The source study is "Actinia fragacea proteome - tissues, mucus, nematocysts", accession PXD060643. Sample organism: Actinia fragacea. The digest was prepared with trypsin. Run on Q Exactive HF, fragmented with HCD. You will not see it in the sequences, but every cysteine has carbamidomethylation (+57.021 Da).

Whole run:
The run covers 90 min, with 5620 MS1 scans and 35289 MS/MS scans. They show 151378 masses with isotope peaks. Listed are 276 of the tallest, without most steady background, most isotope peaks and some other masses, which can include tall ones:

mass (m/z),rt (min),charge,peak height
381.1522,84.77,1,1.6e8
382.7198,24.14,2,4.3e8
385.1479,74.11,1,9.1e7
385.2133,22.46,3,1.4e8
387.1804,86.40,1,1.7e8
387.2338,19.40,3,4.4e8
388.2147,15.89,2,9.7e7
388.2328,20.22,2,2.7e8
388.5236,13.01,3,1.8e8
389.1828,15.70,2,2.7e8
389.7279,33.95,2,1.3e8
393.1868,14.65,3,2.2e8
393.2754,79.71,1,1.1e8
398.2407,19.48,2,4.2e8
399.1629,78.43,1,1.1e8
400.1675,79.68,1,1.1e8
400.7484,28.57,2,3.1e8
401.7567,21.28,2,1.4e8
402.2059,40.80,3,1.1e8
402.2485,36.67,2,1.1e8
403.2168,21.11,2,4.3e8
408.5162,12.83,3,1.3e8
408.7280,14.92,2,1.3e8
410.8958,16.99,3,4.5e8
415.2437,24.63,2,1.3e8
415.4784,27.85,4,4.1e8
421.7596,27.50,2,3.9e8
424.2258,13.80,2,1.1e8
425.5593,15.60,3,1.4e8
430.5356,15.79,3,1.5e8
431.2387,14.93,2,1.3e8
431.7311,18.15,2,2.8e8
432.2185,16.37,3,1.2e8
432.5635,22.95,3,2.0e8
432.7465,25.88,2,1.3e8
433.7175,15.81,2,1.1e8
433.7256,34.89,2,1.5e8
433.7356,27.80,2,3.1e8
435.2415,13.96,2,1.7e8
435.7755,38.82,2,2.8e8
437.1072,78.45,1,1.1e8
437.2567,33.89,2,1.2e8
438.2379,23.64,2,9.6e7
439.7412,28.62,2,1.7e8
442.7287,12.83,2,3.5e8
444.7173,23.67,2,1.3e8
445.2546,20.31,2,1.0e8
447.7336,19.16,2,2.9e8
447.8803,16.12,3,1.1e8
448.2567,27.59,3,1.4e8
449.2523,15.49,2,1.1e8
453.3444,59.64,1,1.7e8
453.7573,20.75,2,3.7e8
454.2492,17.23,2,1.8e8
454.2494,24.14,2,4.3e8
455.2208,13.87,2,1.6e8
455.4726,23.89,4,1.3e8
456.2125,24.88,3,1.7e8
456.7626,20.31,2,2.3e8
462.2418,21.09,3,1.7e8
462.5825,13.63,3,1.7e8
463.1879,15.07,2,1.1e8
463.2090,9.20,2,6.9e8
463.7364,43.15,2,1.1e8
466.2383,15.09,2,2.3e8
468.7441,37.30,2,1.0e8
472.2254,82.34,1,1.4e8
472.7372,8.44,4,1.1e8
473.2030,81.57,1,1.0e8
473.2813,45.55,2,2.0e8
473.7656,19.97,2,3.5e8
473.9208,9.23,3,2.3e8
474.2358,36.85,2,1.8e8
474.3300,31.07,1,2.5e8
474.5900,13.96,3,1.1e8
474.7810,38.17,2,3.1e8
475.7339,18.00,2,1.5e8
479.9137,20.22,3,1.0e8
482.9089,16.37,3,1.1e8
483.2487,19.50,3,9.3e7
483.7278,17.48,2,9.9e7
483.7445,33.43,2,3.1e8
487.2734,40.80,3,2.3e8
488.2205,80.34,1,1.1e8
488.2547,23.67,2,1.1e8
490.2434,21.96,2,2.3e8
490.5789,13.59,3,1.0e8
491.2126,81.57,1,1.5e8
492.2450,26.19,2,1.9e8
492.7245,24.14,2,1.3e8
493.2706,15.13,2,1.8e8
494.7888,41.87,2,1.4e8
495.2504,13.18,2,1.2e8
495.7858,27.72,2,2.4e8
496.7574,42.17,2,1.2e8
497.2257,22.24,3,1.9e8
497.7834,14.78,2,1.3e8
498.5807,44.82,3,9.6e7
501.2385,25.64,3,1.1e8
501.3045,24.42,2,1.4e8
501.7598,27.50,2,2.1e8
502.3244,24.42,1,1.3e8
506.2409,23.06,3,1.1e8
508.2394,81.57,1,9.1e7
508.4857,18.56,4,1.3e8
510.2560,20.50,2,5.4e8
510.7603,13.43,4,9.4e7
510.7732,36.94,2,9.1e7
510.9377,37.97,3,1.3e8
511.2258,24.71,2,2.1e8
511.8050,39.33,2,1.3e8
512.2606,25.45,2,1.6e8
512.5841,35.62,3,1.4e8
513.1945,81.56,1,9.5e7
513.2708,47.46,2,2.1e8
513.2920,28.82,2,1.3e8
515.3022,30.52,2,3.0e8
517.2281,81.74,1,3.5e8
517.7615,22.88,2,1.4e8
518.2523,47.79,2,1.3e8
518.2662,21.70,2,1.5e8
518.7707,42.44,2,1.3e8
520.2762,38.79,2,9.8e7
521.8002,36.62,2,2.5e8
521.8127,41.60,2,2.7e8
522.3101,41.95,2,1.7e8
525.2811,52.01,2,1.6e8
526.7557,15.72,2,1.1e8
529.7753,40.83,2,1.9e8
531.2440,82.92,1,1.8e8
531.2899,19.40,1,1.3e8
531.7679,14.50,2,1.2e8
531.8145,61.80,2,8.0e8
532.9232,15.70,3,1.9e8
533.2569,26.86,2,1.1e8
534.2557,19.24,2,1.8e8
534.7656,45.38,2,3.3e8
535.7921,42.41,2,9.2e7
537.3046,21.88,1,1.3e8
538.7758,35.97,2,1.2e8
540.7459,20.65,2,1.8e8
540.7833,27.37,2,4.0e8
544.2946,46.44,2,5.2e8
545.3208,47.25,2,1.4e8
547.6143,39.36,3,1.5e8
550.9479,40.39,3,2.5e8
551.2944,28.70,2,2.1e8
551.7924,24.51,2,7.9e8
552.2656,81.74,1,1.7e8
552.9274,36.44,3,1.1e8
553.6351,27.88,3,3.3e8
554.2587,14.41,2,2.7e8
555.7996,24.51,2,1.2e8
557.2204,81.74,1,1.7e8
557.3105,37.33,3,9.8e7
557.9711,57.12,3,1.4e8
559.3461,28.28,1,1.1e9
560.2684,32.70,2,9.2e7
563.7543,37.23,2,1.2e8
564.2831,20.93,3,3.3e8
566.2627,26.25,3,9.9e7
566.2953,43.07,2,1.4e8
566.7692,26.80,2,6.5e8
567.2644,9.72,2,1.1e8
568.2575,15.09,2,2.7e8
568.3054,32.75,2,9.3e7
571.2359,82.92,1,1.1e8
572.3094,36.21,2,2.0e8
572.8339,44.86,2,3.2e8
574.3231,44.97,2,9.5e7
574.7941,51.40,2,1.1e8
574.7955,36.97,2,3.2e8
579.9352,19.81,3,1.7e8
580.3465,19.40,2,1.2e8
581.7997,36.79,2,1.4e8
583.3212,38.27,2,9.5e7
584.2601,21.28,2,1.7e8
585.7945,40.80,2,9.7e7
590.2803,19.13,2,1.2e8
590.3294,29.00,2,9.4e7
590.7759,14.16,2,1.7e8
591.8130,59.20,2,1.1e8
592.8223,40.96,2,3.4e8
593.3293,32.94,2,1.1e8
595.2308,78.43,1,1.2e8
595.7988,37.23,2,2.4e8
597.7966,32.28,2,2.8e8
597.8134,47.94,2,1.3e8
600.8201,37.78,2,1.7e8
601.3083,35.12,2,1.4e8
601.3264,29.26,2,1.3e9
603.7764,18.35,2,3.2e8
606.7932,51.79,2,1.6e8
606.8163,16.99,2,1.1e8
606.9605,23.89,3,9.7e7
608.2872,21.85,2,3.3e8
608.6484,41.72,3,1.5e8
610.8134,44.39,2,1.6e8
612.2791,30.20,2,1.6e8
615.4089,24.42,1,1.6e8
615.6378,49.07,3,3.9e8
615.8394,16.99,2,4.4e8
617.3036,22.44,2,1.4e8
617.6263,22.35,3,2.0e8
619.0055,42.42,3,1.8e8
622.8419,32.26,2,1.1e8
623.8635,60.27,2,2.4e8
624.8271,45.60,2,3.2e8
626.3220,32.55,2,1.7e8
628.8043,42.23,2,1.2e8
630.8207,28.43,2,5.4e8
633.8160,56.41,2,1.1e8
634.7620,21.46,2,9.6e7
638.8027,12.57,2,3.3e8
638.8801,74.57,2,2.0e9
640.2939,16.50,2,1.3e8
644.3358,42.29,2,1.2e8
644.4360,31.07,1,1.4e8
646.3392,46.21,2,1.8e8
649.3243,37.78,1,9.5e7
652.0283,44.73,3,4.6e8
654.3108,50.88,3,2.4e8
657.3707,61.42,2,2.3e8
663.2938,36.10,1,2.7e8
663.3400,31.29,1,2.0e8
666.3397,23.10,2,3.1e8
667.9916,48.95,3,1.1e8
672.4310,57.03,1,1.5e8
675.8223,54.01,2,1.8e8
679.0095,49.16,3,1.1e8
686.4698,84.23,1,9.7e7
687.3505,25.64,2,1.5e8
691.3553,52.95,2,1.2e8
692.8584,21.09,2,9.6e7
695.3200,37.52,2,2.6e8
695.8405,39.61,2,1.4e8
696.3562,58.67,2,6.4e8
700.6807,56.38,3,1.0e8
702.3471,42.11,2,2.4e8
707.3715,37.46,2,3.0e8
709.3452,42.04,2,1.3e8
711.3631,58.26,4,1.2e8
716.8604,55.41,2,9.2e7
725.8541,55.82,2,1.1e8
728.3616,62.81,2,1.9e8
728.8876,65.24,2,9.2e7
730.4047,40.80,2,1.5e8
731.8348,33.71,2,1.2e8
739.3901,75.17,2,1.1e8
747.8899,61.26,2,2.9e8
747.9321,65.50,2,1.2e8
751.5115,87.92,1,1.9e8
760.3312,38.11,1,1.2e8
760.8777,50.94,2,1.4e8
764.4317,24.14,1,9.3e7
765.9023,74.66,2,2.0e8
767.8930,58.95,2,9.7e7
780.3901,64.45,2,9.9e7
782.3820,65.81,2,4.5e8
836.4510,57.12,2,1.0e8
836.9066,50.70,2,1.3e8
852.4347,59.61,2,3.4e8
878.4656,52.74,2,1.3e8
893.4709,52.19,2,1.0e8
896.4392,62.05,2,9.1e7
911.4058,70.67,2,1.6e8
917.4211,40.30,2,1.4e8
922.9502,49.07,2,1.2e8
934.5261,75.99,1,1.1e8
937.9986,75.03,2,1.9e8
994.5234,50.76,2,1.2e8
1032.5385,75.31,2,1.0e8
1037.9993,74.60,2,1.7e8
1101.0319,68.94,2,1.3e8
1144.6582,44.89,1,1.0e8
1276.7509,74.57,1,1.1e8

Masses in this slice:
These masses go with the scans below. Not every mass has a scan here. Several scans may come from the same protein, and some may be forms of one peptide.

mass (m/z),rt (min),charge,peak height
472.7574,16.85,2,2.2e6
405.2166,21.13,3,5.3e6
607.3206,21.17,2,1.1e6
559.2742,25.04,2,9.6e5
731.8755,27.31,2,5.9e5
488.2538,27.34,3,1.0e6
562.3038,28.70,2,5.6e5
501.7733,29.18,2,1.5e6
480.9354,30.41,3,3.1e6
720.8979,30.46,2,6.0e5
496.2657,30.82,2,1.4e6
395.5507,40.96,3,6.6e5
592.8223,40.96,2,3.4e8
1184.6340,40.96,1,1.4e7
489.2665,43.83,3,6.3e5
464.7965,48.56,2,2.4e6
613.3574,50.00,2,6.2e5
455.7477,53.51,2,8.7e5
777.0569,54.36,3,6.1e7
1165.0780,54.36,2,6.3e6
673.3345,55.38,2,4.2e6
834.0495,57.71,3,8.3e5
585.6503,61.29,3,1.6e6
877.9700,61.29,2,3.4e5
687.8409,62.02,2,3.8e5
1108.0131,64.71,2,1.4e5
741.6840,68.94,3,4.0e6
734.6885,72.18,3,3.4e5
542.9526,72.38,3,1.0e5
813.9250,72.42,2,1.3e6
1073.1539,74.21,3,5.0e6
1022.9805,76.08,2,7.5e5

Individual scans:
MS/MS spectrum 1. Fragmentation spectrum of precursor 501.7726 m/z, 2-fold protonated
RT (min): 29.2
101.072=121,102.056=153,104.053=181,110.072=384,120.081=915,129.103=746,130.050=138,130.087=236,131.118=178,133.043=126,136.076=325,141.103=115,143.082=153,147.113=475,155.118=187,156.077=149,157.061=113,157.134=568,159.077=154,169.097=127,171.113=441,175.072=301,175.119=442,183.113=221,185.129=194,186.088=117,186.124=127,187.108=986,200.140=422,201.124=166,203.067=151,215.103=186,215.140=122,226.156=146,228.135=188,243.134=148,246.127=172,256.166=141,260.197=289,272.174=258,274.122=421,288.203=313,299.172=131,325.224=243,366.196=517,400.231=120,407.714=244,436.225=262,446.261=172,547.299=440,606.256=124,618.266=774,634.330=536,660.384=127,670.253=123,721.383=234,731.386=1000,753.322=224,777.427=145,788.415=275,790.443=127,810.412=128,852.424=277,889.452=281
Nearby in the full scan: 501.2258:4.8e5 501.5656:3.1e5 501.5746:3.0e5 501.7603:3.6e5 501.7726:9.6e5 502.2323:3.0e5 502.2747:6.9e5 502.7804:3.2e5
Explained peaks: 175.119 is y1 +R, 272.174 is y2 +P, 400.231 is y3 +Q, 547.299 is y4 +F, 634.330 is y5 +S, 366.196 is y6^2 +P, 889.452 is y8 +GT, 171.113 is b2 +IG, 407.714 is y7-H2O^2, 436.225 is y8-H2O^2, 810.412 is b8-H2O, 101.072 is imm Q, 120.081 is imm F
Best candidate: IGTPSFQPR [near certain, 99%]

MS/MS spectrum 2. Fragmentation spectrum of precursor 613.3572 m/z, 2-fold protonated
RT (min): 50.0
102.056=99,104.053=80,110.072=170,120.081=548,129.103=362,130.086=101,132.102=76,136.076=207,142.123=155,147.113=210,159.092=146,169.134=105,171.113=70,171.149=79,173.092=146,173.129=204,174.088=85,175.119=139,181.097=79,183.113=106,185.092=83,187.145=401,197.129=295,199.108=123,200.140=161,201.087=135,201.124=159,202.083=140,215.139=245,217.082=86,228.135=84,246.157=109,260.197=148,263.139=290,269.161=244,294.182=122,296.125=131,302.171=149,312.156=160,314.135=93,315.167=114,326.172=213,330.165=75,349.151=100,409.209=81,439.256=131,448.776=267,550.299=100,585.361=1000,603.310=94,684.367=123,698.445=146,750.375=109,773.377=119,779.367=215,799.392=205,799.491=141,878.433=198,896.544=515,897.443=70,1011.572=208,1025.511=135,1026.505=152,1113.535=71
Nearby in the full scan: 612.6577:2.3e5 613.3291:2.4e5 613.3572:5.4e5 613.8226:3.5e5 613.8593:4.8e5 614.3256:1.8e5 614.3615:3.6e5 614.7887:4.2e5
Explained peaks: 147.113 is y1 +K, 260.197 is y2 +L, 585.361 is y5 +PVE, 698.445 is y6 +I, 799.491 is y7 +T, 896.544 is y8 +P, 448.776 is y8^2, 1011.572 is y9 +D, 215.139 is b2 +LT, 330.165 is b3 +D, 129.103 is y1-H2O, 130.086 is y1-NH3, 197.129 is b2-H2O, 312.156 is b3-H2O, 409.209 is b4-H2O, 187.145 is a2, 302.171 is a3, 296.125 is internal-TDP-H2O, 314.135 is internal-TDP, 326.172 is internal-PVE, 439.256 is internal-IPVE, 102.056 is imm E
Best candidate: LTDPTIPVELK [near certain, 99%]

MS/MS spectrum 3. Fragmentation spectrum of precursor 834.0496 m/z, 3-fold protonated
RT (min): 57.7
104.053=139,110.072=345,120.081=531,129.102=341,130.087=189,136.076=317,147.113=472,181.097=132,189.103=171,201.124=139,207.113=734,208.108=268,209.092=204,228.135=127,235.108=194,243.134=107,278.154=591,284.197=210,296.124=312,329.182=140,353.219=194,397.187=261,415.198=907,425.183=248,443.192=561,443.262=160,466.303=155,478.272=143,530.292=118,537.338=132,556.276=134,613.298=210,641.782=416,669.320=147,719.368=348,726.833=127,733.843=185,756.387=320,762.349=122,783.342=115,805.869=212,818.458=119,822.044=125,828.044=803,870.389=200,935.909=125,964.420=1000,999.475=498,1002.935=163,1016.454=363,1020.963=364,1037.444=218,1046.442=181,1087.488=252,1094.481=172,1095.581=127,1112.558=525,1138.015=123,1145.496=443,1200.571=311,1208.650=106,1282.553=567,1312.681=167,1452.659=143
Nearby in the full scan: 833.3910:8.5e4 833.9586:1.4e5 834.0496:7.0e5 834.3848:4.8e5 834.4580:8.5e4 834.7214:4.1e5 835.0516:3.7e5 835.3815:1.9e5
Explained peaks: 147.113 is y1 +K, 278.154 is y2 +M, 478.272 is y4 +SI, 1016.454 is y8, 1145.496 is y9 +E, 1282.553 is y10 +H, 641.782 is y10^2, 1452.659 is y12 +GI, 726.833 is y12^2, 762.349 is y13^2 +A, 805.869 is y14^2 +S, 870.389 is y15^2 +E, 935.909 is y16^2 +M, 964.420 is y17^2 +G, 1020.963 is y18^2 +L, 1138.015 is y20^2 +SF, 129.102 is y1-H2O, 130.087 is y1-NH3, 208.108 is b2-H2O, 209.092 is b2-NH3, 296.124 is b3-NH3, 443.192 is b4-NH3, 556.276 is b5-NH3, 613.298 is b6-NH3, 1087.488 is b11-H2O, 1200.571 is b12-H2O, 669.320 is b13-H2O^2, 733.843 is b14-H2O^2, 1002.935 is b18-H2O^2, 1046.442 is b19-H2O^2, 828.044 is prec-H2O^3, 201.124 is internal-SI, 207.113 is internal-SF-CO, 235.108 is internal-SF, 329.182 is internal-SAGI, 104.053 is imm M, 110.072 is imm H, 120.081 is imm F, 136.076 is imm Y
Best candidate: QPSFLGMESAGIHETCYNSIMK [near certain, 99%]

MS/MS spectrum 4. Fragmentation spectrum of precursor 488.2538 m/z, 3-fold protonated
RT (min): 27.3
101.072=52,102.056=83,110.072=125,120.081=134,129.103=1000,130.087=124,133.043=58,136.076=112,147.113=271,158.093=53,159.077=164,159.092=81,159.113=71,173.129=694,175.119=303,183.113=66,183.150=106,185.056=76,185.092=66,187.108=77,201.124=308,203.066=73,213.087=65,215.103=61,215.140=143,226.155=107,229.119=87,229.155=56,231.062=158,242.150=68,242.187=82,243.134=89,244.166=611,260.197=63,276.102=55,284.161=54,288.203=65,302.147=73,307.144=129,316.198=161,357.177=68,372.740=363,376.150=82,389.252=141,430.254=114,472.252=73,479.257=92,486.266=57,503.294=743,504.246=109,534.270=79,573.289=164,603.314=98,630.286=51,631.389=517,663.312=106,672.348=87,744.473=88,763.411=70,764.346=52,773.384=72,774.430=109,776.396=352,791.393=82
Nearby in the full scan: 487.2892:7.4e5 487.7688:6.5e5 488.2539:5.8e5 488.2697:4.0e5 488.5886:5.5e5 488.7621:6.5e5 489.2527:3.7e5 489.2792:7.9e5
Explained peaks: 147.113 is y1 +K, 244.166 is y2 +P, 573.289 is y5 +DVD, 226.155 is b2 +KP, 504.246 is b4 +DY, 603.314 is b5 +V, 791.393 is b7 +ST, 129.103 is y1-H2O, 130.087 is y1-NH3, 773.384 is b7-H2O, 136.076 is imm Y
Best candidate: KPDYVSTVDVDPK [near certain, 99%]

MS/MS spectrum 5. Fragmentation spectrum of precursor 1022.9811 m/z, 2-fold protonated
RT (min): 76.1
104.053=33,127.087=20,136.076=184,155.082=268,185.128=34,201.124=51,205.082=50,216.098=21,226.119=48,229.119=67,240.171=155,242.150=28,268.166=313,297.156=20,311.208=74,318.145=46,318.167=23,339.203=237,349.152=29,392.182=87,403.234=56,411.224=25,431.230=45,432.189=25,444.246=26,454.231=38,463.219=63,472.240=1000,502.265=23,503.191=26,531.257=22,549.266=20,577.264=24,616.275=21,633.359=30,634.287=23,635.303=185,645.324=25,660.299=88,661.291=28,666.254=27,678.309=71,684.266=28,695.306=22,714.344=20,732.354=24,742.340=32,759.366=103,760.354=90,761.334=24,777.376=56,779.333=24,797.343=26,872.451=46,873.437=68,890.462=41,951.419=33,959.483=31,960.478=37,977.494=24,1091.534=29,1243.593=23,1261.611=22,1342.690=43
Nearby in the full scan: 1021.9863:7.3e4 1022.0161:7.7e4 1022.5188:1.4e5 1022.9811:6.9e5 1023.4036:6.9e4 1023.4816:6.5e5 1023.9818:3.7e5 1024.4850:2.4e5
Explained peaks: 205.082 is y2 +AD, 318.167 is y3 +I, 472.240 is y5 +PG, 635.303 is y6 +Y, 229.119 is b2 +DL, 392.182 is b3 +Y, 463.219 is b4 +A, 577.264 is b5 +N, 678.309 is b6 +T, 777.376 is b7 +V, 890.462 is b8 +L, 977.494 is b9 +S, 1091.534 is b11 +GG, 454.231 is y5-H2O, 660.299 is b6-H2O, 759.366 is b7-H2O, 760.354 is b7-NH3, 872.451 is b8-H2O, 873.437 is b8-NH3, 959.483 is b9-H2O, 1261.611 is b13-H2O, 201.124 is a2, 549.266 is a5, 127.087 is internal-PG-CO, 155.082 is internal-PG, 185.128 is internal-IA, 216.098 is internal-NT, 242.150 is internal-GIA, 268.166 is internal-PGI, 318.145 is internal-YPG, 339.203 is internal-PGIA, 349.152 is internal-YAN, 431.230 is internal-YPGI, 104.053 is imm M, 136.076 is imm Y, 960.478 is b9-H2O isotope
Best candidate: DLYANTVLSGGSTMYPGIAD [near certain, 99%]

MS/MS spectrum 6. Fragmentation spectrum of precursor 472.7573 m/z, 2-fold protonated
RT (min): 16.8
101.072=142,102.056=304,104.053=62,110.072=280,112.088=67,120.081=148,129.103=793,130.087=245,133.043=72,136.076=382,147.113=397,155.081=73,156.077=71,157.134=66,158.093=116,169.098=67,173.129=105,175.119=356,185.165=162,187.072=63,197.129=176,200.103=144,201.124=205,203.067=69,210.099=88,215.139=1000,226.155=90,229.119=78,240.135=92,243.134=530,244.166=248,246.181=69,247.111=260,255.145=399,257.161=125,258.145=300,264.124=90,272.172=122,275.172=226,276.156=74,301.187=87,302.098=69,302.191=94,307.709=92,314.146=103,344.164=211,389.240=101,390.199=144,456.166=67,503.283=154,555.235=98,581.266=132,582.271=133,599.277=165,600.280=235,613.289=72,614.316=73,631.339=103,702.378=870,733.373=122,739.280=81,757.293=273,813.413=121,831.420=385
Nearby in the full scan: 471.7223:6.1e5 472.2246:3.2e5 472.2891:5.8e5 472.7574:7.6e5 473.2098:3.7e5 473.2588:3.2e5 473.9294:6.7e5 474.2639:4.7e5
Explained peaks: 147.113 is y1 +K, 276.156 is y2 +E, 389.240 is y3 +L, 631.339 is y5 +NQ, 702.378 is y6 +A, 831.420 is y7 +E, 243.134 is b2 +LE, 129.103 is y1-H2O, 130.087 is y1-NH3, 258.145 is y2-H2O, 614.316 is y5-NH3, 813.413 is y7-H2O, 215.139 is a2, 314.146 is internal-ANQ, 101.072 is imm Q, 102.056 is imm E
Best candidate: LEANQLEK [near certain, 98%]

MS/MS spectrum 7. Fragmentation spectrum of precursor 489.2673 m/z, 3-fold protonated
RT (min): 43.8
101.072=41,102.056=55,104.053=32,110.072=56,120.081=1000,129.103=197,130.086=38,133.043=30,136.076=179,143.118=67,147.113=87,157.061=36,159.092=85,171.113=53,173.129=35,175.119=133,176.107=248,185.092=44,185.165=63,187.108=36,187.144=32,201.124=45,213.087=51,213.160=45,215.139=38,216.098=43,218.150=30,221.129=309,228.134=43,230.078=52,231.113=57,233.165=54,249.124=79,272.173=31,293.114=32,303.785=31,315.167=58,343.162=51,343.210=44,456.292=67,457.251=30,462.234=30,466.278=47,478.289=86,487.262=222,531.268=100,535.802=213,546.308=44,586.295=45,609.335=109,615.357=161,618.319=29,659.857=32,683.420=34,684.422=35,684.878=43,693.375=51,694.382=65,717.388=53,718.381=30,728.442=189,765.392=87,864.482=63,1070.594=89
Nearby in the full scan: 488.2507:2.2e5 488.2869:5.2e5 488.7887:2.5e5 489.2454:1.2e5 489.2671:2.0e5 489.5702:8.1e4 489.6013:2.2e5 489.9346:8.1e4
Explained peaks: 175.119 is y1 +R, 487.262 is y4 +PNT, 615.357 is y5 +K, 728.442 is y6 +I, 478.289 is y9^2 +GGI, 1070.594 is y10 +N(+0.98), 535.802 is y10^2, 609.335 is y11^2 +F, 659.857 is y12^2 +T, 249.124 is b2 +FT, 231.113 is b2-H2O, 221.129 is a2, 143.118 is internal-GI-CO, 171.113 is internal-GI, 216.098 is internal-NT, 228.134 is internal-GGI, 230.078 is internal-N(+0.98)GG, 343.162 is internal-N(+0.98)GGI, 120.081 is imm F
Best candidate: FTFN(+0.98)GGIIKPNTR [near certain, 99%]

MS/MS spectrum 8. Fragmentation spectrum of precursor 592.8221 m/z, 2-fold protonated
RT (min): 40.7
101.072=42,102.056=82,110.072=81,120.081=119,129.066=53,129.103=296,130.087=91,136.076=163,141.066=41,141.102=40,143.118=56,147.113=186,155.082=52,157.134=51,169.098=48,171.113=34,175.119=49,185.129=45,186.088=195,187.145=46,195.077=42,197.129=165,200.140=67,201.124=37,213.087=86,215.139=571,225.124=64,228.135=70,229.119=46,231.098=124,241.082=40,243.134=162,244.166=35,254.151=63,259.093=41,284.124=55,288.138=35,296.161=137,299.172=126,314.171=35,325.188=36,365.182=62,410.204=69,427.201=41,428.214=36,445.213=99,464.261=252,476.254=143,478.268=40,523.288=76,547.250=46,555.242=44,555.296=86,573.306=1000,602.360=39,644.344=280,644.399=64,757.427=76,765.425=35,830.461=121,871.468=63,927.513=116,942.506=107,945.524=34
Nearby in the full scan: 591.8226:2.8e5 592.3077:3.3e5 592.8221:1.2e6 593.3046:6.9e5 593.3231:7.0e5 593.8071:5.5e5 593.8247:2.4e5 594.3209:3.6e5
Explained peaks: 147.113 is y1 +K, 476.254 is y4 +PTM, 573.306 is y5 +P, 644.344 is y6 +A, 757.427 is y7 +L, 871.468 is y8 +N, 942.506 is y9 +A, 243.134 is b2 +EI, 314.171 is b3 +A, 428.214 is b4 +N, 129.103 is y1-H2O, 130.087 is y1-NH3, 555.296 is y5-H2O, 225.124 is b2-H2O, 296.161 is b3-H2O, 410.204 is b4-H2O, 523.288 is b5-H2O, 102.056 is a1, 215.139 is a2, 141.102 is internal-AP-CO, 157.134 is internal-IA-CO, 169.098 is internal-AP, 185.129 is internal-IA, 186.088 is internal-AN, 200.140 is internal-NL-CO, 228.135 is internal-NL, 299.172 is internal-IAN, 427.201 is internal-PPTM
Best candidate: EIANLAPPTMK [near certain, 99%]

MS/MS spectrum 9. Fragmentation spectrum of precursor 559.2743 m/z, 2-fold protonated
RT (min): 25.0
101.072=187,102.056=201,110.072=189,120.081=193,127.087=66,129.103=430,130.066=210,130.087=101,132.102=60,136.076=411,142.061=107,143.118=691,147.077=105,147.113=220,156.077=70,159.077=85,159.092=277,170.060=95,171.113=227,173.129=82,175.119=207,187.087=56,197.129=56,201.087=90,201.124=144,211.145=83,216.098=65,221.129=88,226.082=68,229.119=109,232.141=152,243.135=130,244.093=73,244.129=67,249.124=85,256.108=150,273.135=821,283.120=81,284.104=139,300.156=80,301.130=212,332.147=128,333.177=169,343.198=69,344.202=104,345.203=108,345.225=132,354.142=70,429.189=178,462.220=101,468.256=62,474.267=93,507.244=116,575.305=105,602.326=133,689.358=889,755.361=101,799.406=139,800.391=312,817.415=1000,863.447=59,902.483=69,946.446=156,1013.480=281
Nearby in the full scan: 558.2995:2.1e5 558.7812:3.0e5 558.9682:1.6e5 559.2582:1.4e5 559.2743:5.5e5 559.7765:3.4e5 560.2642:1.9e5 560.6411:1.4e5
Explained peaks: 175.119 is y1 +R, 232.141 is y2 +G, 345.225 is y3 +L, 474.267 is y4 +E, 602.326 is y5 +Q, 689.358 is y6 +S, 817.415 is y7 +Q, 301.130 is b2 +NW, 429.189 is b3 +Q, 799.406 is y7-H2O, 800.391 is y7-NH3, 283.120 is b2-H2O, 284.104 is b2-NH3, 273.135 is a2, 143.118 is internal-LG-CO, 171.113 is internal-LG, 216.098 is internal-QS, 243.135 is internal-EL, 300.156 is internal-ELG, 101.072 is imm Q, 102.056 is imm E, 159.092 is imm W
Best candidate: NWQSQELGR [near certain, 99%]

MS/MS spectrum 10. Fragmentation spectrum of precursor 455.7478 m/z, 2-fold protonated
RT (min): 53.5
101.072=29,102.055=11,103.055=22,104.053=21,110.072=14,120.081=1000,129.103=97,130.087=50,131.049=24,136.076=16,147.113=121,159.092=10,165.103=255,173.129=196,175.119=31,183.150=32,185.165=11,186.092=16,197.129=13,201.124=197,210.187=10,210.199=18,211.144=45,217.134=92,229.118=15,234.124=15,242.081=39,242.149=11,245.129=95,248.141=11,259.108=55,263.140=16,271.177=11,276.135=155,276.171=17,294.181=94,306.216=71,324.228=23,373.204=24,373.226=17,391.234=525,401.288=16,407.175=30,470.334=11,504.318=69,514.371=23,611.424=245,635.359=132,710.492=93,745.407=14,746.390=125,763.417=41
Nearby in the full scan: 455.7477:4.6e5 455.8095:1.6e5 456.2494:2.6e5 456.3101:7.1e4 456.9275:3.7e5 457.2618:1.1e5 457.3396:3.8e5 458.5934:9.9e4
Explained peaks: 147.113 is y1 +K, 294.181 is y2 +F, 391.234 is y3 +P, 504.318 is y4 +L, 635.359 is y5 +M, 763.417 is y6 +Q, 276.135 is b2 +FQ, 407.175 is b3 +M, 129.103 is y1-H2O, 130.087 is y1-NH3, 276.171 is y2-H2O, 373.226 is y3-H2O, 746.390 is y6-NH3, 259.108 is b2-NH3, 248.141 is a2, 183.150 is internal-LP-CO, 211.144 is internal-LP, 217.134 is internal-PF-CO, 245.129 is internal-PF, 101.072 is imm Q, 104.053 is imm M, 120.081 is imm F
Best candidate: FQMLPFK [near certain, 99%]

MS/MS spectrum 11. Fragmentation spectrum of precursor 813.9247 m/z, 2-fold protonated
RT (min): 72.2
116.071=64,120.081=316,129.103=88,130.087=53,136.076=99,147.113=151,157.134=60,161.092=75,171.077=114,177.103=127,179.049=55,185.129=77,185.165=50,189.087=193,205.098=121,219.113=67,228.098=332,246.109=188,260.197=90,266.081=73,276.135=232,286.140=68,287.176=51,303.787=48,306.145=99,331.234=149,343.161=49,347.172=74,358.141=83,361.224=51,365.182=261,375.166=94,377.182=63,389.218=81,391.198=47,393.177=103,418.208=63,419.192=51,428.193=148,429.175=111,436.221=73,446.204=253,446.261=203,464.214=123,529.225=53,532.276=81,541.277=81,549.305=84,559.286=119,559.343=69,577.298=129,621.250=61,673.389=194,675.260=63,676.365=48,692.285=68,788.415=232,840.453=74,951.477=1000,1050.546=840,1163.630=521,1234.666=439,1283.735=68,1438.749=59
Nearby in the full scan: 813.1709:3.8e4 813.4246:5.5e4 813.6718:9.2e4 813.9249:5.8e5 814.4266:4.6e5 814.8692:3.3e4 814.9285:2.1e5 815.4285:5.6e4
Explained peaks: 147.113 is y1 +K, 260.197 is y2 +L, 331.234 is y3 +A, 446.261 is y4 +D, 559.343 is y5 +L, 673.389 is y6 +N, 788.415 is y7 +D, 951.477 is y8 +Y, 1050.546 is y9 +V, 1163.630 is y10 +L, 1234.666 is y11 +A, 1438.749 is y13 +GF, 189.087 is b2 +ST, 246.109 is b3 +G, 393.177 is b4 +F, 464.214 is b5 +A, 577.298 is b6 +L, 676.365 is b7 +V, 129.103 is y1-H2O, 130.087 is y1-NH3, 171.077 is b2-H2O, 228.098 is b3-H2O, 375.166 is b4-H2O, 446.204 is b5-H2O, 559.286 is b6-H2O, 161.092 is a2, 365.182 is a4, 436.221 is a5, 549.305 is a6, 157.134 is internal-AL-CO, 177.103 is internal-GF-CO, 185.129 is internal-AL, 205.098 is internal-GF, 219.113 is internal-FA, 276.135 is internal-GFA, 306.145 is internal-TGF, 343.161 is internal-DNL, 377.182 is internal-TGFA, 389.218 is internal-GFAL, 120.081 is imm F, 136.076 is imm Y
Best candidate: STGFALVYDNLDALK [near certain, 99%]

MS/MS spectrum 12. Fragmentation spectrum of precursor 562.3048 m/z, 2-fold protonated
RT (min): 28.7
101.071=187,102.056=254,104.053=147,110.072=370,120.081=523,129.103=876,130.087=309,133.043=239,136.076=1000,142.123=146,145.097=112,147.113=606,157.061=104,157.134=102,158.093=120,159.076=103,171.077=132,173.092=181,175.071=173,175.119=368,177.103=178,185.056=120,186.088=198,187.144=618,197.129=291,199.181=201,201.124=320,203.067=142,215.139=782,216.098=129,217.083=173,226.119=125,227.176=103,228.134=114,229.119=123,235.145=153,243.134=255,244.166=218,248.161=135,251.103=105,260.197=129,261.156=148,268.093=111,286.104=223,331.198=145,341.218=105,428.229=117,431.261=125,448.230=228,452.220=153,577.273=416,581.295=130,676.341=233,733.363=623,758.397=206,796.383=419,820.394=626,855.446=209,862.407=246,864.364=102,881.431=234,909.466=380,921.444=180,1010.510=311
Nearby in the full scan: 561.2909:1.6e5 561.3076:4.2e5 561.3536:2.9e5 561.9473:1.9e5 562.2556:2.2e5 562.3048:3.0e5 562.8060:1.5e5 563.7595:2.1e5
Explained peaks: 147.113 is y1 +K, 244.166 is y2 +P, 331.198 is y3 +S, 581.295 is y5 +YS, 796.383 is y7 +SQ, 909.466 is y8 +L, 1010.510 is y9 +T, 215.139 is b2 +IT, 129.103 is y1-H2O, 130.087 is y1-NH3, 197.129 is b2-H2O, 187.144 is a2, 101.071 is imm Q, 136.076 is imm Y
Best candidate: ITLSQYSSPK [near certain, 99%]

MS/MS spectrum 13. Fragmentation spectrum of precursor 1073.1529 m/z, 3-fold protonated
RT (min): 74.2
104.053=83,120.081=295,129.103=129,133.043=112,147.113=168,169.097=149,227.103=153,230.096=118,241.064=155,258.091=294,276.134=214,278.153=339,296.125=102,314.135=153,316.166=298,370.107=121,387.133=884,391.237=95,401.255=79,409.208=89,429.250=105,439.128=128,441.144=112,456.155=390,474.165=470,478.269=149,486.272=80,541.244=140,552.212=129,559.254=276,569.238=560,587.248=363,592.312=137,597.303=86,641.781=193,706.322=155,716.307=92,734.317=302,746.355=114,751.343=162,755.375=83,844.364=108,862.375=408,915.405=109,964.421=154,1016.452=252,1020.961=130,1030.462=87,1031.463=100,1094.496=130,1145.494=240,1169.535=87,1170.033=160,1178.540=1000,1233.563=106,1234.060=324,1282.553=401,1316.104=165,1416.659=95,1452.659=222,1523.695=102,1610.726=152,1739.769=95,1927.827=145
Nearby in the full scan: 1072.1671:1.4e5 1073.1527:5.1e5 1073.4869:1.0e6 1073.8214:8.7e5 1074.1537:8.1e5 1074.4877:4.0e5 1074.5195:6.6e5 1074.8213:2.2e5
Explained peaks: none
Best candidate: no confident match

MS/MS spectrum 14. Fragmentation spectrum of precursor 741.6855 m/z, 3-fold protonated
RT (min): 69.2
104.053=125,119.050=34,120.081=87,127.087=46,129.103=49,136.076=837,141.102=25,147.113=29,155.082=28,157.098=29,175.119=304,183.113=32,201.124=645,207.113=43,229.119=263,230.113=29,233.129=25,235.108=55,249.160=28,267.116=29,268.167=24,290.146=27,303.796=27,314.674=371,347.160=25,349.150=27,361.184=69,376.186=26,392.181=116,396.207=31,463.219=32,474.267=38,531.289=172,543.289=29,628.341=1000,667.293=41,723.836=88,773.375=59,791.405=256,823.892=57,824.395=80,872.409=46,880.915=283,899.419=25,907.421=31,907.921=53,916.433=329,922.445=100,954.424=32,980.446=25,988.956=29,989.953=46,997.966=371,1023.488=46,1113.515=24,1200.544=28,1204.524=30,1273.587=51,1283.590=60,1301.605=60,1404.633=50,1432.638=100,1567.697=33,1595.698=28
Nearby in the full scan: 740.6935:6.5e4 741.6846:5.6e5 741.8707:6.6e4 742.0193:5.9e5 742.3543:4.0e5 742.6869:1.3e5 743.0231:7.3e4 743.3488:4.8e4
Explained peaks: none
Best candidate: none found

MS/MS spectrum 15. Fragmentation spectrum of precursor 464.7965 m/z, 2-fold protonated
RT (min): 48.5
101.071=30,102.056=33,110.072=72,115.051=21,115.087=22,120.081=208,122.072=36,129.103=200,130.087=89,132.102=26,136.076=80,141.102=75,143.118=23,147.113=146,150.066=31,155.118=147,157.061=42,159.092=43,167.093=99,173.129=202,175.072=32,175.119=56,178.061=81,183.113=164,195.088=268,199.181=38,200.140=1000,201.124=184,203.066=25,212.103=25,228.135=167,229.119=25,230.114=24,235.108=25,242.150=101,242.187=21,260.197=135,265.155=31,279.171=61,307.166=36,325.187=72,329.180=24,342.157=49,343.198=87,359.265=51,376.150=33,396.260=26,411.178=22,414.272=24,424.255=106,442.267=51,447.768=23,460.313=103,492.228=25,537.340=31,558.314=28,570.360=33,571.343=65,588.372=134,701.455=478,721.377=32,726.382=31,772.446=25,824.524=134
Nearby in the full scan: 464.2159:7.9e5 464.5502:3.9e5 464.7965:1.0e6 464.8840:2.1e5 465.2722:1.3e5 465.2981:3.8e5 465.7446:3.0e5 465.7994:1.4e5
Explained peaks: 147.113 is y1 +K, 260.197 is y2 +L, 588.372 is y5 +TLN, 701.455 is y6 +I, 228.135 is b2 +NL, 442.267 is b4 +IT, 129.103 is y1-H2O, 130.087 is y1-NH3, 242.187 is y2-H2O, 570.360 is y5-H2O, 571.343 is y5-NH3, 424.255 is b4-H2O, 537.340 is b5-H2O, 200.140 is a2, 414.272 is a4, 329.180 is internal-TLN
Best candidate: NLITLNLK [near certain, 99%]

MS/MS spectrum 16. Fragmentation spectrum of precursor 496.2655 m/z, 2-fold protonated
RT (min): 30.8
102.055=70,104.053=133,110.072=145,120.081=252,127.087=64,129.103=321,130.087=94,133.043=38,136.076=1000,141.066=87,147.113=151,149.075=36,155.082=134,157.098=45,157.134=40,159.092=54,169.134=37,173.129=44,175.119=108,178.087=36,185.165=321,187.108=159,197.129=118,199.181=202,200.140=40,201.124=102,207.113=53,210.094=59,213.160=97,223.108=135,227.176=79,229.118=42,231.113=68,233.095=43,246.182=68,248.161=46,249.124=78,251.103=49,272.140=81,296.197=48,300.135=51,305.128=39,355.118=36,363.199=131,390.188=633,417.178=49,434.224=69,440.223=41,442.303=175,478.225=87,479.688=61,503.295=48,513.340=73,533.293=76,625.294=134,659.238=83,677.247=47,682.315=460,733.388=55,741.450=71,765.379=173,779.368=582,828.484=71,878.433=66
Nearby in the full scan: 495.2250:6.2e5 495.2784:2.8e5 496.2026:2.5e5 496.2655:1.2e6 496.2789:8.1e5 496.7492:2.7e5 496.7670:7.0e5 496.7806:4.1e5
Explained peaks: 175.119 is y1 +R, 363.199 is y3 +ST, 478.225 is y4 +D, 625.294 is y5 +F, 682.315 is y6 +G, 779.368 is y7 +P, 390.188 is y7^2, 878.433 is y8 +V, 213.160 is b2 +IV, 185.165 is a2, 417.178 is internal-PGFD, 120.081 is imm F
Best candidate: IVPGFDSTR [near certain, 99%]

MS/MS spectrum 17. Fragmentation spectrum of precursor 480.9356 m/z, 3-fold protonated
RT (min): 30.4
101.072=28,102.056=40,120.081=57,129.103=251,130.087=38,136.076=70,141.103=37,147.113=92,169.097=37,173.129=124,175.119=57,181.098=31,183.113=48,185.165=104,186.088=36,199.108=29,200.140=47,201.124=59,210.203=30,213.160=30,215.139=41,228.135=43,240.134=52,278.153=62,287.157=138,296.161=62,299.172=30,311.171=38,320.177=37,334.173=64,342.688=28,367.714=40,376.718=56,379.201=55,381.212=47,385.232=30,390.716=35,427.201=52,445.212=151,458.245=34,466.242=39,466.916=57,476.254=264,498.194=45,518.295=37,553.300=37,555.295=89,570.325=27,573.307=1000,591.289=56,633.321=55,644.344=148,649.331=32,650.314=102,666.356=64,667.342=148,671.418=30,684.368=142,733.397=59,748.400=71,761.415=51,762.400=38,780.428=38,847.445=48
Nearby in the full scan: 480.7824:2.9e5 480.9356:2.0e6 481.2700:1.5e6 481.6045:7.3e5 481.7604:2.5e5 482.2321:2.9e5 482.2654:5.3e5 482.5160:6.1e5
Against scan 8, this peptide measures about 256.16 Da heavier. Recurring here: scan 8's y1, y4, y5 and y6. Shifted by that mass: scan 8's b3 to 570.325 (b5 here), b4 to 684.368 (b6 here).
Explained peaks: 147.113 is y1 +K, 278.153 is y2 +M, 379.201 is y3 +T, 476.254 is y4 +P, 573.307 is y5 +P, 287.157 is y5^2, 644.344 is y6 +A, 570.325 is b5, 684.368 is b6 +N, 342.688 is b6^2, 129.103 is y1-H2O, 130.087 is y1-NH3, 181.098 is y3-H2O^2, 458.245 is y4-H2O, 555.295 is y5-H2O, 240.134 is b2-NH3, 553.300 is b5-NH3, 666.356 is b6-H2O, 667.342 is b6-NH3, 334.173 is b6-NH3^2, 780.428 is b7-NH3, 390.716 is b7-NH3^2, 101.072 is a1, 141.103 is internal-AP-CO, 169.097 is internal-AP, 186.088 is internal-AN, 199.108 is internal-PT, 200.140 is internal-NL-CO, 228.135 is internal-NL, 296.161 is internal-PPT, 299.172 is internal-IAN, 427.201 is internal-PPTM, 102.056 is imm E
Best candidate: QKEIANLAPPTMK [near certain, 99%]

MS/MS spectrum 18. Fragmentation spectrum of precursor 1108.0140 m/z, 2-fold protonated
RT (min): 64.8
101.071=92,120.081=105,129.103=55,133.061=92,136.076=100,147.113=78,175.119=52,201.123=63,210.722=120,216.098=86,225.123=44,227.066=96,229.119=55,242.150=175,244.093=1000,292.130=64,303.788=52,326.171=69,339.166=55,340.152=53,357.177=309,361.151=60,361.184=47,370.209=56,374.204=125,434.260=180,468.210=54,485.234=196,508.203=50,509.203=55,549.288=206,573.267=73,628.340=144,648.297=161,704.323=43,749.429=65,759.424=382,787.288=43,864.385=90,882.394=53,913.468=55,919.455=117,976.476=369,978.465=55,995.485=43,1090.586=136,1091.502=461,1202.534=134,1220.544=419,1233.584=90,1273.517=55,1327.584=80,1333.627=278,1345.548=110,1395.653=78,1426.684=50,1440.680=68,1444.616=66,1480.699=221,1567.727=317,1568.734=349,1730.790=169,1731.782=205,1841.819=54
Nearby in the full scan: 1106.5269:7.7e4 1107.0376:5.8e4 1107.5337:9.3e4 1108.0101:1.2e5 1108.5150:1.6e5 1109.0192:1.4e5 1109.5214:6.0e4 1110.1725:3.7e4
Explained peaks: 147.113 is y1 +K, 434.260 is y4 +STV, 549.288 is y5 +D, 759.424 is y7 +PL, 919.455 is y8 +C, 976.476 is y9 +G, 1091.502 is y10 +N(+0.98), 1220.544 is y11 +E, 1333.627 is y12 +I, 1480.699 is y13 +F, 1567.727 is y14 +S, 1730.790 is y15 +Y, 244.093 is b2 +DQ, 357.177 is b3 +L, 485.234 is b4 +Q, 648.297 is b5 +Y, 882.394 is b7 +SF, 995.485 is b8 +I, 129.103 is y1-H2O, 1202.534 is y11-H2O, 1841.819 is y16-NH3, 227.066 is b2-NH3, 339.166 is b3-H2O, 340.152 is b3-NH3, 468.210 is b4-NH3, 864.385 is b7-H2O, 216.098 is a2, 201.123 is internal-TV, 229.119 is internal-LD, 242.150 is internal-QL, 292.130 is internal-QY, 326.171 is internal-PLD, 370.209 is internal-QLQ, 101.071 is imm Q, 120.081 is imm F, 136.076 is imm Y, 1568.734 is y14 isotope, 1731.782 is y15 isotope
Best candidate: DQLQYSFIEN(+0.98)GCPLDSTVK [near certain, 99%]

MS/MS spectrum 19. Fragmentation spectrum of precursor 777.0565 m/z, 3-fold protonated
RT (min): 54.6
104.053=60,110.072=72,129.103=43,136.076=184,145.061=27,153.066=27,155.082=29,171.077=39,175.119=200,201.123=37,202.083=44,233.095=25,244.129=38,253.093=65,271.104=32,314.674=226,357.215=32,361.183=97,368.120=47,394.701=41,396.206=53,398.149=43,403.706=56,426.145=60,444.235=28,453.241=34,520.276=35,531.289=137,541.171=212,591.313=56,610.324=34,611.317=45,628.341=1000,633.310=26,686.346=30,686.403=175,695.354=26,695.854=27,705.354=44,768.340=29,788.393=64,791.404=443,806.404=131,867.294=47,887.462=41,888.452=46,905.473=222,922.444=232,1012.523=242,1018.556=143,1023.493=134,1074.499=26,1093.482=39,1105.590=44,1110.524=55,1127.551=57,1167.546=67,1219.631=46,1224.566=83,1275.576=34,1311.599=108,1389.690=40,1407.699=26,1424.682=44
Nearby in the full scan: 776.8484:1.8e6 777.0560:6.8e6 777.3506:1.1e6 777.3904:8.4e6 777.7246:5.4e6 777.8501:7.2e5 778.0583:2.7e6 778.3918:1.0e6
Explained peaks: 175.119 is y1 +R, 361.183 is y3 +AD, 531.289 is y5 +GI, 628.341 is y6 +P, 314.674 is y6^2, 791.404 is y7 +Y, 396.206 is y7^2, 922.444 is y8 +M, 1023.493 is y9 +T, 1110.524 is y10 +S, 1167.546 is y11 +G, 1224.566 is y12 +G, 1311.599 is y13 +S, 1424.682 is y14 +L, 244.129 is b2 +KD, 357.215 is b3 +L, 520.276 is b4 +Y, 591.313 is b5 +A, 705.354 is b6 +N, 806.404 is b7 +T, 403.706 is b7^2, 905.473 is b8 +V, 453.241 is b8^2, 1018.556 is b9 +L, 1105.590 is b10 +S, 1219.631 is b12 +GG, 610.324 is b12^2, 1407.699 is b14 +ST, 611.317 is y6-NH3, 788.393 is b7-H2O, 394.701 is b7-H2O^2, 887.462 is b8-H2O, 888.452 is b8-NH3, 444.235 is b8-H2O^2, 1389.690 is b14-H2O, 695.354 is b14-H2O^2, 145.061 is internal-SG, 155.082 is internal-PG, 201.123 is internal-TV, 202.083 is internal-SGG, 233.095 is internal-TM, 104.053 is imm M, 136.076 is imm Y, 695.854 is b14-H2O^2 isotope
Best candidate: KDLYANTVLSGGSTMYPGIADR [near certain, 99%]

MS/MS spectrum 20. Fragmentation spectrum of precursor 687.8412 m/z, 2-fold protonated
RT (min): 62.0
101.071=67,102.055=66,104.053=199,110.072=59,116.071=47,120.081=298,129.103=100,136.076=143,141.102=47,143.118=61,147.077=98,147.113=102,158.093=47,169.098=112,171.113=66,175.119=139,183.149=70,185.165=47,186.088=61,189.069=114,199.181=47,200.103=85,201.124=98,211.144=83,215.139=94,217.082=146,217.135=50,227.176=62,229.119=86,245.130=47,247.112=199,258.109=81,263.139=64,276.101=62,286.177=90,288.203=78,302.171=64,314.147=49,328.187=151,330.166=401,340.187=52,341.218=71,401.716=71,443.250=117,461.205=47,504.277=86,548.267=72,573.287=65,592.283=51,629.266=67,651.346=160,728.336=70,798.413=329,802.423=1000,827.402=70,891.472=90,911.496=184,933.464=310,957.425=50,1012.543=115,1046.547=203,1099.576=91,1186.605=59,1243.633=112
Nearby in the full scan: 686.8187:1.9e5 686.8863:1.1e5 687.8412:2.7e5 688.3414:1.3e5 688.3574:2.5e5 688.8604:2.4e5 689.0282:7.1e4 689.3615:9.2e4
Explained peaks: 175.119 is y1 +R, 288.203 is y2 +L, 504.277 is y4 +SE, 651.346 is y5 +F, 798.413 is y6 +F, 911.496 is y7 +L, 1012.543 is y8 +T, 1099.576 is y9 +S, 1186.605 is y10 +S, 1243.633 is y11 +G, 189.069 is b2 +MG, 276.101 is b3 +S, 158.093 is y1-NH3, 302.171 is internal-STL, 330.166 is internal-SEL, 102.055 is imm E, 104.053 is imm M, 120.081 is imm F
Best candidate: MGSSTLFFSELR [near certain, 99%]

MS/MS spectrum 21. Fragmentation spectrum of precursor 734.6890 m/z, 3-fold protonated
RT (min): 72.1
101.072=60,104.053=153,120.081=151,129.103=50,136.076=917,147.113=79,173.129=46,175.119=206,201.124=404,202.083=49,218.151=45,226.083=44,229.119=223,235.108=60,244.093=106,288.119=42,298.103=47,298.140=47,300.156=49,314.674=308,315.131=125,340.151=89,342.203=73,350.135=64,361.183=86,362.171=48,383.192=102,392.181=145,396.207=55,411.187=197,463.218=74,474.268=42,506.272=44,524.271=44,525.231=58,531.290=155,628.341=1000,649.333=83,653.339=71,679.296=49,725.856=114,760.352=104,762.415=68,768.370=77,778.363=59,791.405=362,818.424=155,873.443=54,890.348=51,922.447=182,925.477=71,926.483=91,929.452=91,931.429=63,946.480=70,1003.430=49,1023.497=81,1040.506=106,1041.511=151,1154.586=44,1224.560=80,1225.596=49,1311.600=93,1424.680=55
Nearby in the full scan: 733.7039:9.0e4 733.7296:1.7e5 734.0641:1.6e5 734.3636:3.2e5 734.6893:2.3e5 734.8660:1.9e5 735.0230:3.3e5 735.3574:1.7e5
Compared with scan 19, this peptide measures about 127.10 Da lighter. Shared peaks include that scan's y6^2, y7, y7^2, y8, y9, y12, y13 and y14. Moved by the same mass: that scan's b7 to 679.296 (b6 here), b8 to 778.363 (b7 here).
Explained peaks: 175.119 is y1 +R, 361.183 is y3 +AD, 474.268 is y4 +I, 531.290 is y5 +G, 628.341 is y6 +P, 314.674 is y6^2, 791.405 is y7 +Y, 396.207 is y7^2, 922.447 is y8 +M, 1023.497 is y9 +T, 1224.560 is y12 +GGS, 1311.600 is y13 +S, 1424.680 is y14 +L, 229.119 is b2 +DL, 392.181 is b3 +Y, 463.218 is b4 +A, 679.296 is b6 +N(+0.98)T, 778.363 is b7 +V, 760.352 is b7-H2O, 873.443 is b8-H2O, 201.124 is a2, 202.083 is internal-SGG, 235.108 is internal-YA, 288.119 is internal-AN(+0.98)T, 300.156 is internal-IAD, 350.135 is internal-YAN(+0.98), 104.053 is imm M, 136.076 is imm Y
Best candidate: DLYAN(+0.98)TVLSGGSTMYPGIADR [very likely, 95%]

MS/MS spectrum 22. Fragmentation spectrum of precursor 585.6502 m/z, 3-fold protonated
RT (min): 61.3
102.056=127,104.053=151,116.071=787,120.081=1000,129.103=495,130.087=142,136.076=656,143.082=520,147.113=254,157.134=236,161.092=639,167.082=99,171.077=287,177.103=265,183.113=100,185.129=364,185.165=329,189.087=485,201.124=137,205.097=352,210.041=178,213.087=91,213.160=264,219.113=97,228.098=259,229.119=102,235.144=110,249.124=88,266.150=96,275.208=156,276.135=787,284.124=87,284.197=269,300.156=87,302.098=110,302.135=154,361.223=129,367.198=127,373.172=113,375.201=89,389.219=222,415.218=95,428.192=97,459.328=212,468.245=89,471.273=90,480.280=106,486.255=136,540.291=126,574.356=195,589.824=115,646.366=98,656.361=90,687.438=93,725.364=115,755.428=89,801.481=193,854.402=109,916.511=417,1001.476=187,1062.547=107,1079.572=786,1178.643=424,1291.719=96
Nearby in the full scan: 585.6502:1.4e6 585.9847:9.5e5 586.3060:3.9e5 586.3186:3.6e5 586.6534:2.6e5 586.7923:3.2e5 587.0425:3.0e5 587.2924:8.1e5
Relative to scan 11, the neutral mass is about 128.09 Da heavier. Shared peaks include that scan's b2 and y1. Shifted by that mass: scan 11's y3 to 459.328 (y4 here), y4 to 574.356 (y5 here), y5 to 687.438 (y6 here), y6 to 801.481 (y7 here), y7 to 916.511 (y8 here).
Explained peaks: 147.113 is y1 +K, 275.208 is y2 +K, 459.328 is y4 +AL, 574.356 is y5 +D, 687.438 is y6 +L, 801.481 is y7 +N, 916.511 is y8 +D, 1079.572 is y9 +Y, 540.291 is y9^2, 1178.643 is y10 +V, 589.824 is y10^2, 1291.719 is y11 +L, 646.366 is y11^2, 189.087 is b2 +ST, 129.103 is y1-H2O, 130.087 is y1-NH3, 1062.547 is y9-NH3, 171.077 is b2-H2O, 228.098 is b3-H2O, 161.092 is a2, 157.134 is internal-AL-CO, 177.103 is internal-GF-CO, 185.129 is internal-AL, 185.165 is internal-LV-CO, 201.124 is internal-LD-CO, 205.097 is internal-GF, 213.160 is internal-LV, 219.113 is internal-FA, 229.119 is internal-LD, 276.135 is internal-GFA, 284.197 is internal-ALV, 300.156 is internal-LDA, 389.219 is internal-GFAL, 120.081 is imm F, 136.076 is imm Y
Best candidate: STGFALVYDNLDALKK [near certain, 99%]

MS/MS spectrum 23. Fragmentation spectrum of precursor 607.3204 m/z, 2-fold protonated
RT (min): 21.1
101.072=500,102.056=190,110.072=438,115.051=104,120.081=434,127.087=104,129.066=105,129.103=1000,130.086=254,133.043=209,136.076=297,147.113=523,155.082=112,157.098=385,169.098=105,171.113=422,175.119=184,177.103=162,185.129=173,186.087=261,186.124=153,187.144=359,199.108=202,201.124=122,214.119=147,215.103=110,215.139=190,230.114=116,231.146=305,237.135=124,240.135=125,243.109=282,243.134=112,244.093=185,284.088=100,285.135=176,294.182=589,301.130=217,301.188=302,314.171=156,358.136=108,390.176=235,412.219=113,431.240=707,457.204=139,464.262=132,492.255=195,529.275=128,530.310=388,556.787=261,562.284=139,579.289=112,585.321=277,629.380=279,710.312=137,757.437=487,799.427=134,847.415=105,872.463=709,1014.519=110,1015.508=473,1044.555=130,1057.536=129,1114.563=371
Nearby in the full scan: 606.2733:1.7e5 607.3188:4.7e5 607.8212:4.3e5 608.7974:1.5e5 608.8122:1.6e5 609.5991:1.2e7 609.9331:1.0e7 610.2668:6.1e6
Explained peaks: 147.113 is y1 +K, 294.182 is y2 +F, 431.240 is y3 +H, 530.310 is y4 +V, 629.380 is y5 +V, 757.437 is y7 +GA, 872.463 is y8 +D, 1057.536 is y10 +GQ, 529.275 is y10^2, 1114.563 is y11 +G, 157.098 is b2 +VG, 214.119 is b3 +G, 457.204 is b5 +QD, 130.086 is y1-NH3, 492.255 is y9-NH3^2, 129.103 is a2, 186.124 is a3, 115.051 is internal-GG, 129.066 is internal-GA, 171.113 is internal-AV, 186.087 is internal-GQ, 237.135 is internal-VH, 243.109 is internal-GGQ, 244.093 is internal-QD, 285.135 is internal-HF, 358.136 is internal-GGQD, 101.072 is imm Q, 110.072 is imm H, 120.081 is imm F
Best candidate: VGGQDGAVVHFK [near certain, 99%]

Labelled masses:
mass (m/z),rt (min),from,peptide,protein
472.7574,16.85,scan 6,LEANQLEK,Eukaryotic translation initiation factor 2A (A0A6P8HG29)
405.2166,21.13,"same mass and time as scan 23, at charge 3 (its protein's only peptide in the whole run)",VGGQDGAVVHFK,Small ubiquitin-related modifier (A0A6P8JFU1) (rests on one peptide)
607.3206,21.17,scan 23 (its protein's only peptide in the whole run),VGGQDGAVVHFK,Small ubiquitin-related modifier (A0A6P8JFU1) (rests on one peptide)
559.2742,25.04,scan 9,NWQSQELGR,Neural cell adhesion molecule 2-like isoform X1 (A0A6P8IN98)
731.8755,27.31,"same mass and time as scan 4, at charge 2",KPDYVSTVDVDPK,Methanethiol oxidase (A0A6P8IIG1)
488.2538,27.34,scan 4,KPDYVSTVDVDPK,Methanethiol oxidase (A0A6P8IIG1)
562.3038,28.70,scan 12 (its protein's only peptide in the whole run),ITLSQYSSPK,Uncharacterized protein LOC116299586 isoform X1 (A0A6P8I7W5) (rests on one peptide)
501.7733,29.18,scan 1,IGTPSFQPR,Neural cell adhesion molecule 2-like isoform X1 (A0A6P8IN98)
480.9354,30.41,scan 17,QKEIANLAPPTMK,"Actin, cytoplasmic-like (A0A6P8IJM9)"
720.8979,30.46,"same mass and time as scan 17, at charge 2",QKEIANLAPPTMK,"Actin, cytoplasmic-like (A0A6P8IJM9)"
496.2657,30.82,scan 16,IVPGFDSTR,Methanethiol oxidase (A0A6P8IIG1)
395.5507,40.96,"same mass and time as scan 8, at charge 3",EIANLAPPTMK,"Actin, cytoplasmic-like (A0A6P8IJM9)"
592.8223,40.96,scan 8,EIANLAPPTMK,"Actin, cytoplasmic-like (A0A6P8IJM9)"
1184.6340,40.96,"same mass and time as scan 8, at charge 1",EIANLAPPTMK,"Actin, cytoplasmic-like (A0A6P8IJM9)"
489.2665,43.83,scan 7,FTFN(+0.98)GGIIKPNTR,Neural cell adhesion molecule 2-like isoform X1 (A0A6P8IN98)
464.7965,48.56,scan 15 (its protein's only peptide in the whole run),NLITLNLK,Leucine-rich repeat-containing G-protein coupled receptor 5-like (A0A6P8IZ84) (rests on one peptide)
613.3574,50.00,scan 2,LTDPTIPVELK,receptor protein-tyrosine kinase (A0A6P8IWU4)
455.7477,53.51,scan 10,FQMLPFK,Neural cell adhesion molecule 2-like isoform X1 (A0A6P8IN98)
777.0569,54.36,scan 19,KDLYANTVLSGGSTMYPGIADR,"Actin, cytoplasmic-like (A0A6P8IJM9)"
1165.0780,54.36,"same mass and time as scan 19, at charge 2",KDLYANTVLSGGSTMYPGIADR,"Actin, cytoplasmic-like (A0A6P8IJM9)"
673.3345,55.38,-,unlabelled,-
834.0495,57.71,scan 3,QPSFLGMESAGIHETCYNSIMK,"Actin, cytoplasmic-like (A0A6P8IJM9)"
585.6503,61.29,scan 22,STGFALVYDNLDALKK,40S ribosomal protein S24 (A0A6P8IMU6)
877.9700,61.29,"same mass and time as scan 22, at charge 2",STGFALVYDNLDALKK,40S ribosomal protein S24 (A0A6P8IMU6)
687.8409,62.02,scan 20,MGSSTLFFSELR,receptor protein-tyrosine kinase (A0A6P8IWU4)
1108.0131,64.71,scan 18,DQLQYSFIEN(+0.98)GCPLDSTVK,Neural cell adhesion molecule 2-like isoform X1 (A0A6P8IN98)
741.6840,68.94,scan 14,unlabelled,-
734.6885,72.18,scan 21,DLYAN(+0.98)TVLSGGSTMYPGIADR,"Actin, cytoplasmic-like (A0A6P8IJM9)"
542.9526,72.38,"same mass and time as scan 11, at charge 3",STGFALVYDNLDALK,40S ribosomal protein S24 (A0A6P8IMU6)
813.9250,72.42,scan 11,STGFALVYDNLDALK,40S ribosomal protein S24 (A0A6P8IMU6)
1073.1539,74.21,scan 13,unlabelled,-
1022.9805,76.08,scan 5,DLYANTVLSGGSTMYPGIAD,"Actin, cytoplasmic-like (A0A6P8IJM9)"

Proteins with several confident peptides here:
- Scans 1, 7, 9, 10 and 18: 5 peptides of Neural cell adhesion molecule 2-like isoform X1 (LOC116303033, A0A6P8IN98, Actinia tenebrosa). These scans cover residues 149-157, 362-374, 619-627, 701-719 and 730-736 of its 862 residues.
- Scans 2 and 20: 2 peptides of receptor protein-tyrosine kinase (LOC116305773, A0A6P8IWU4, Actinia tenebrosa). These scans cover residues 503-513 and 1168-1179 of its 1797 residues.
- Scans 3, 5, 8, 17, 19 and 21: 6 peptides of Actin, cytoplasmic-like (LOC116301916, A0A6P8IJM9, Actinia tenebrosa). These scans cover residues 264-285, 292-313 and 315-327 of its 376 residues.
- Scans 4 and 16: 2 peptides of Methanethiol oxidase (LOC116301526, A0A6P8IIG1, Actinia tenebrosa). These scans cover residues 48-60 and 103-111 of its 480 residues.
- Scans 11 and 22: 2 peptides of 40S ribosomal protein S24 (LOC116302886, A0A6P8IMU6, Actinia tenebrosa). These scans cover residues 70-85 of its 131 residues.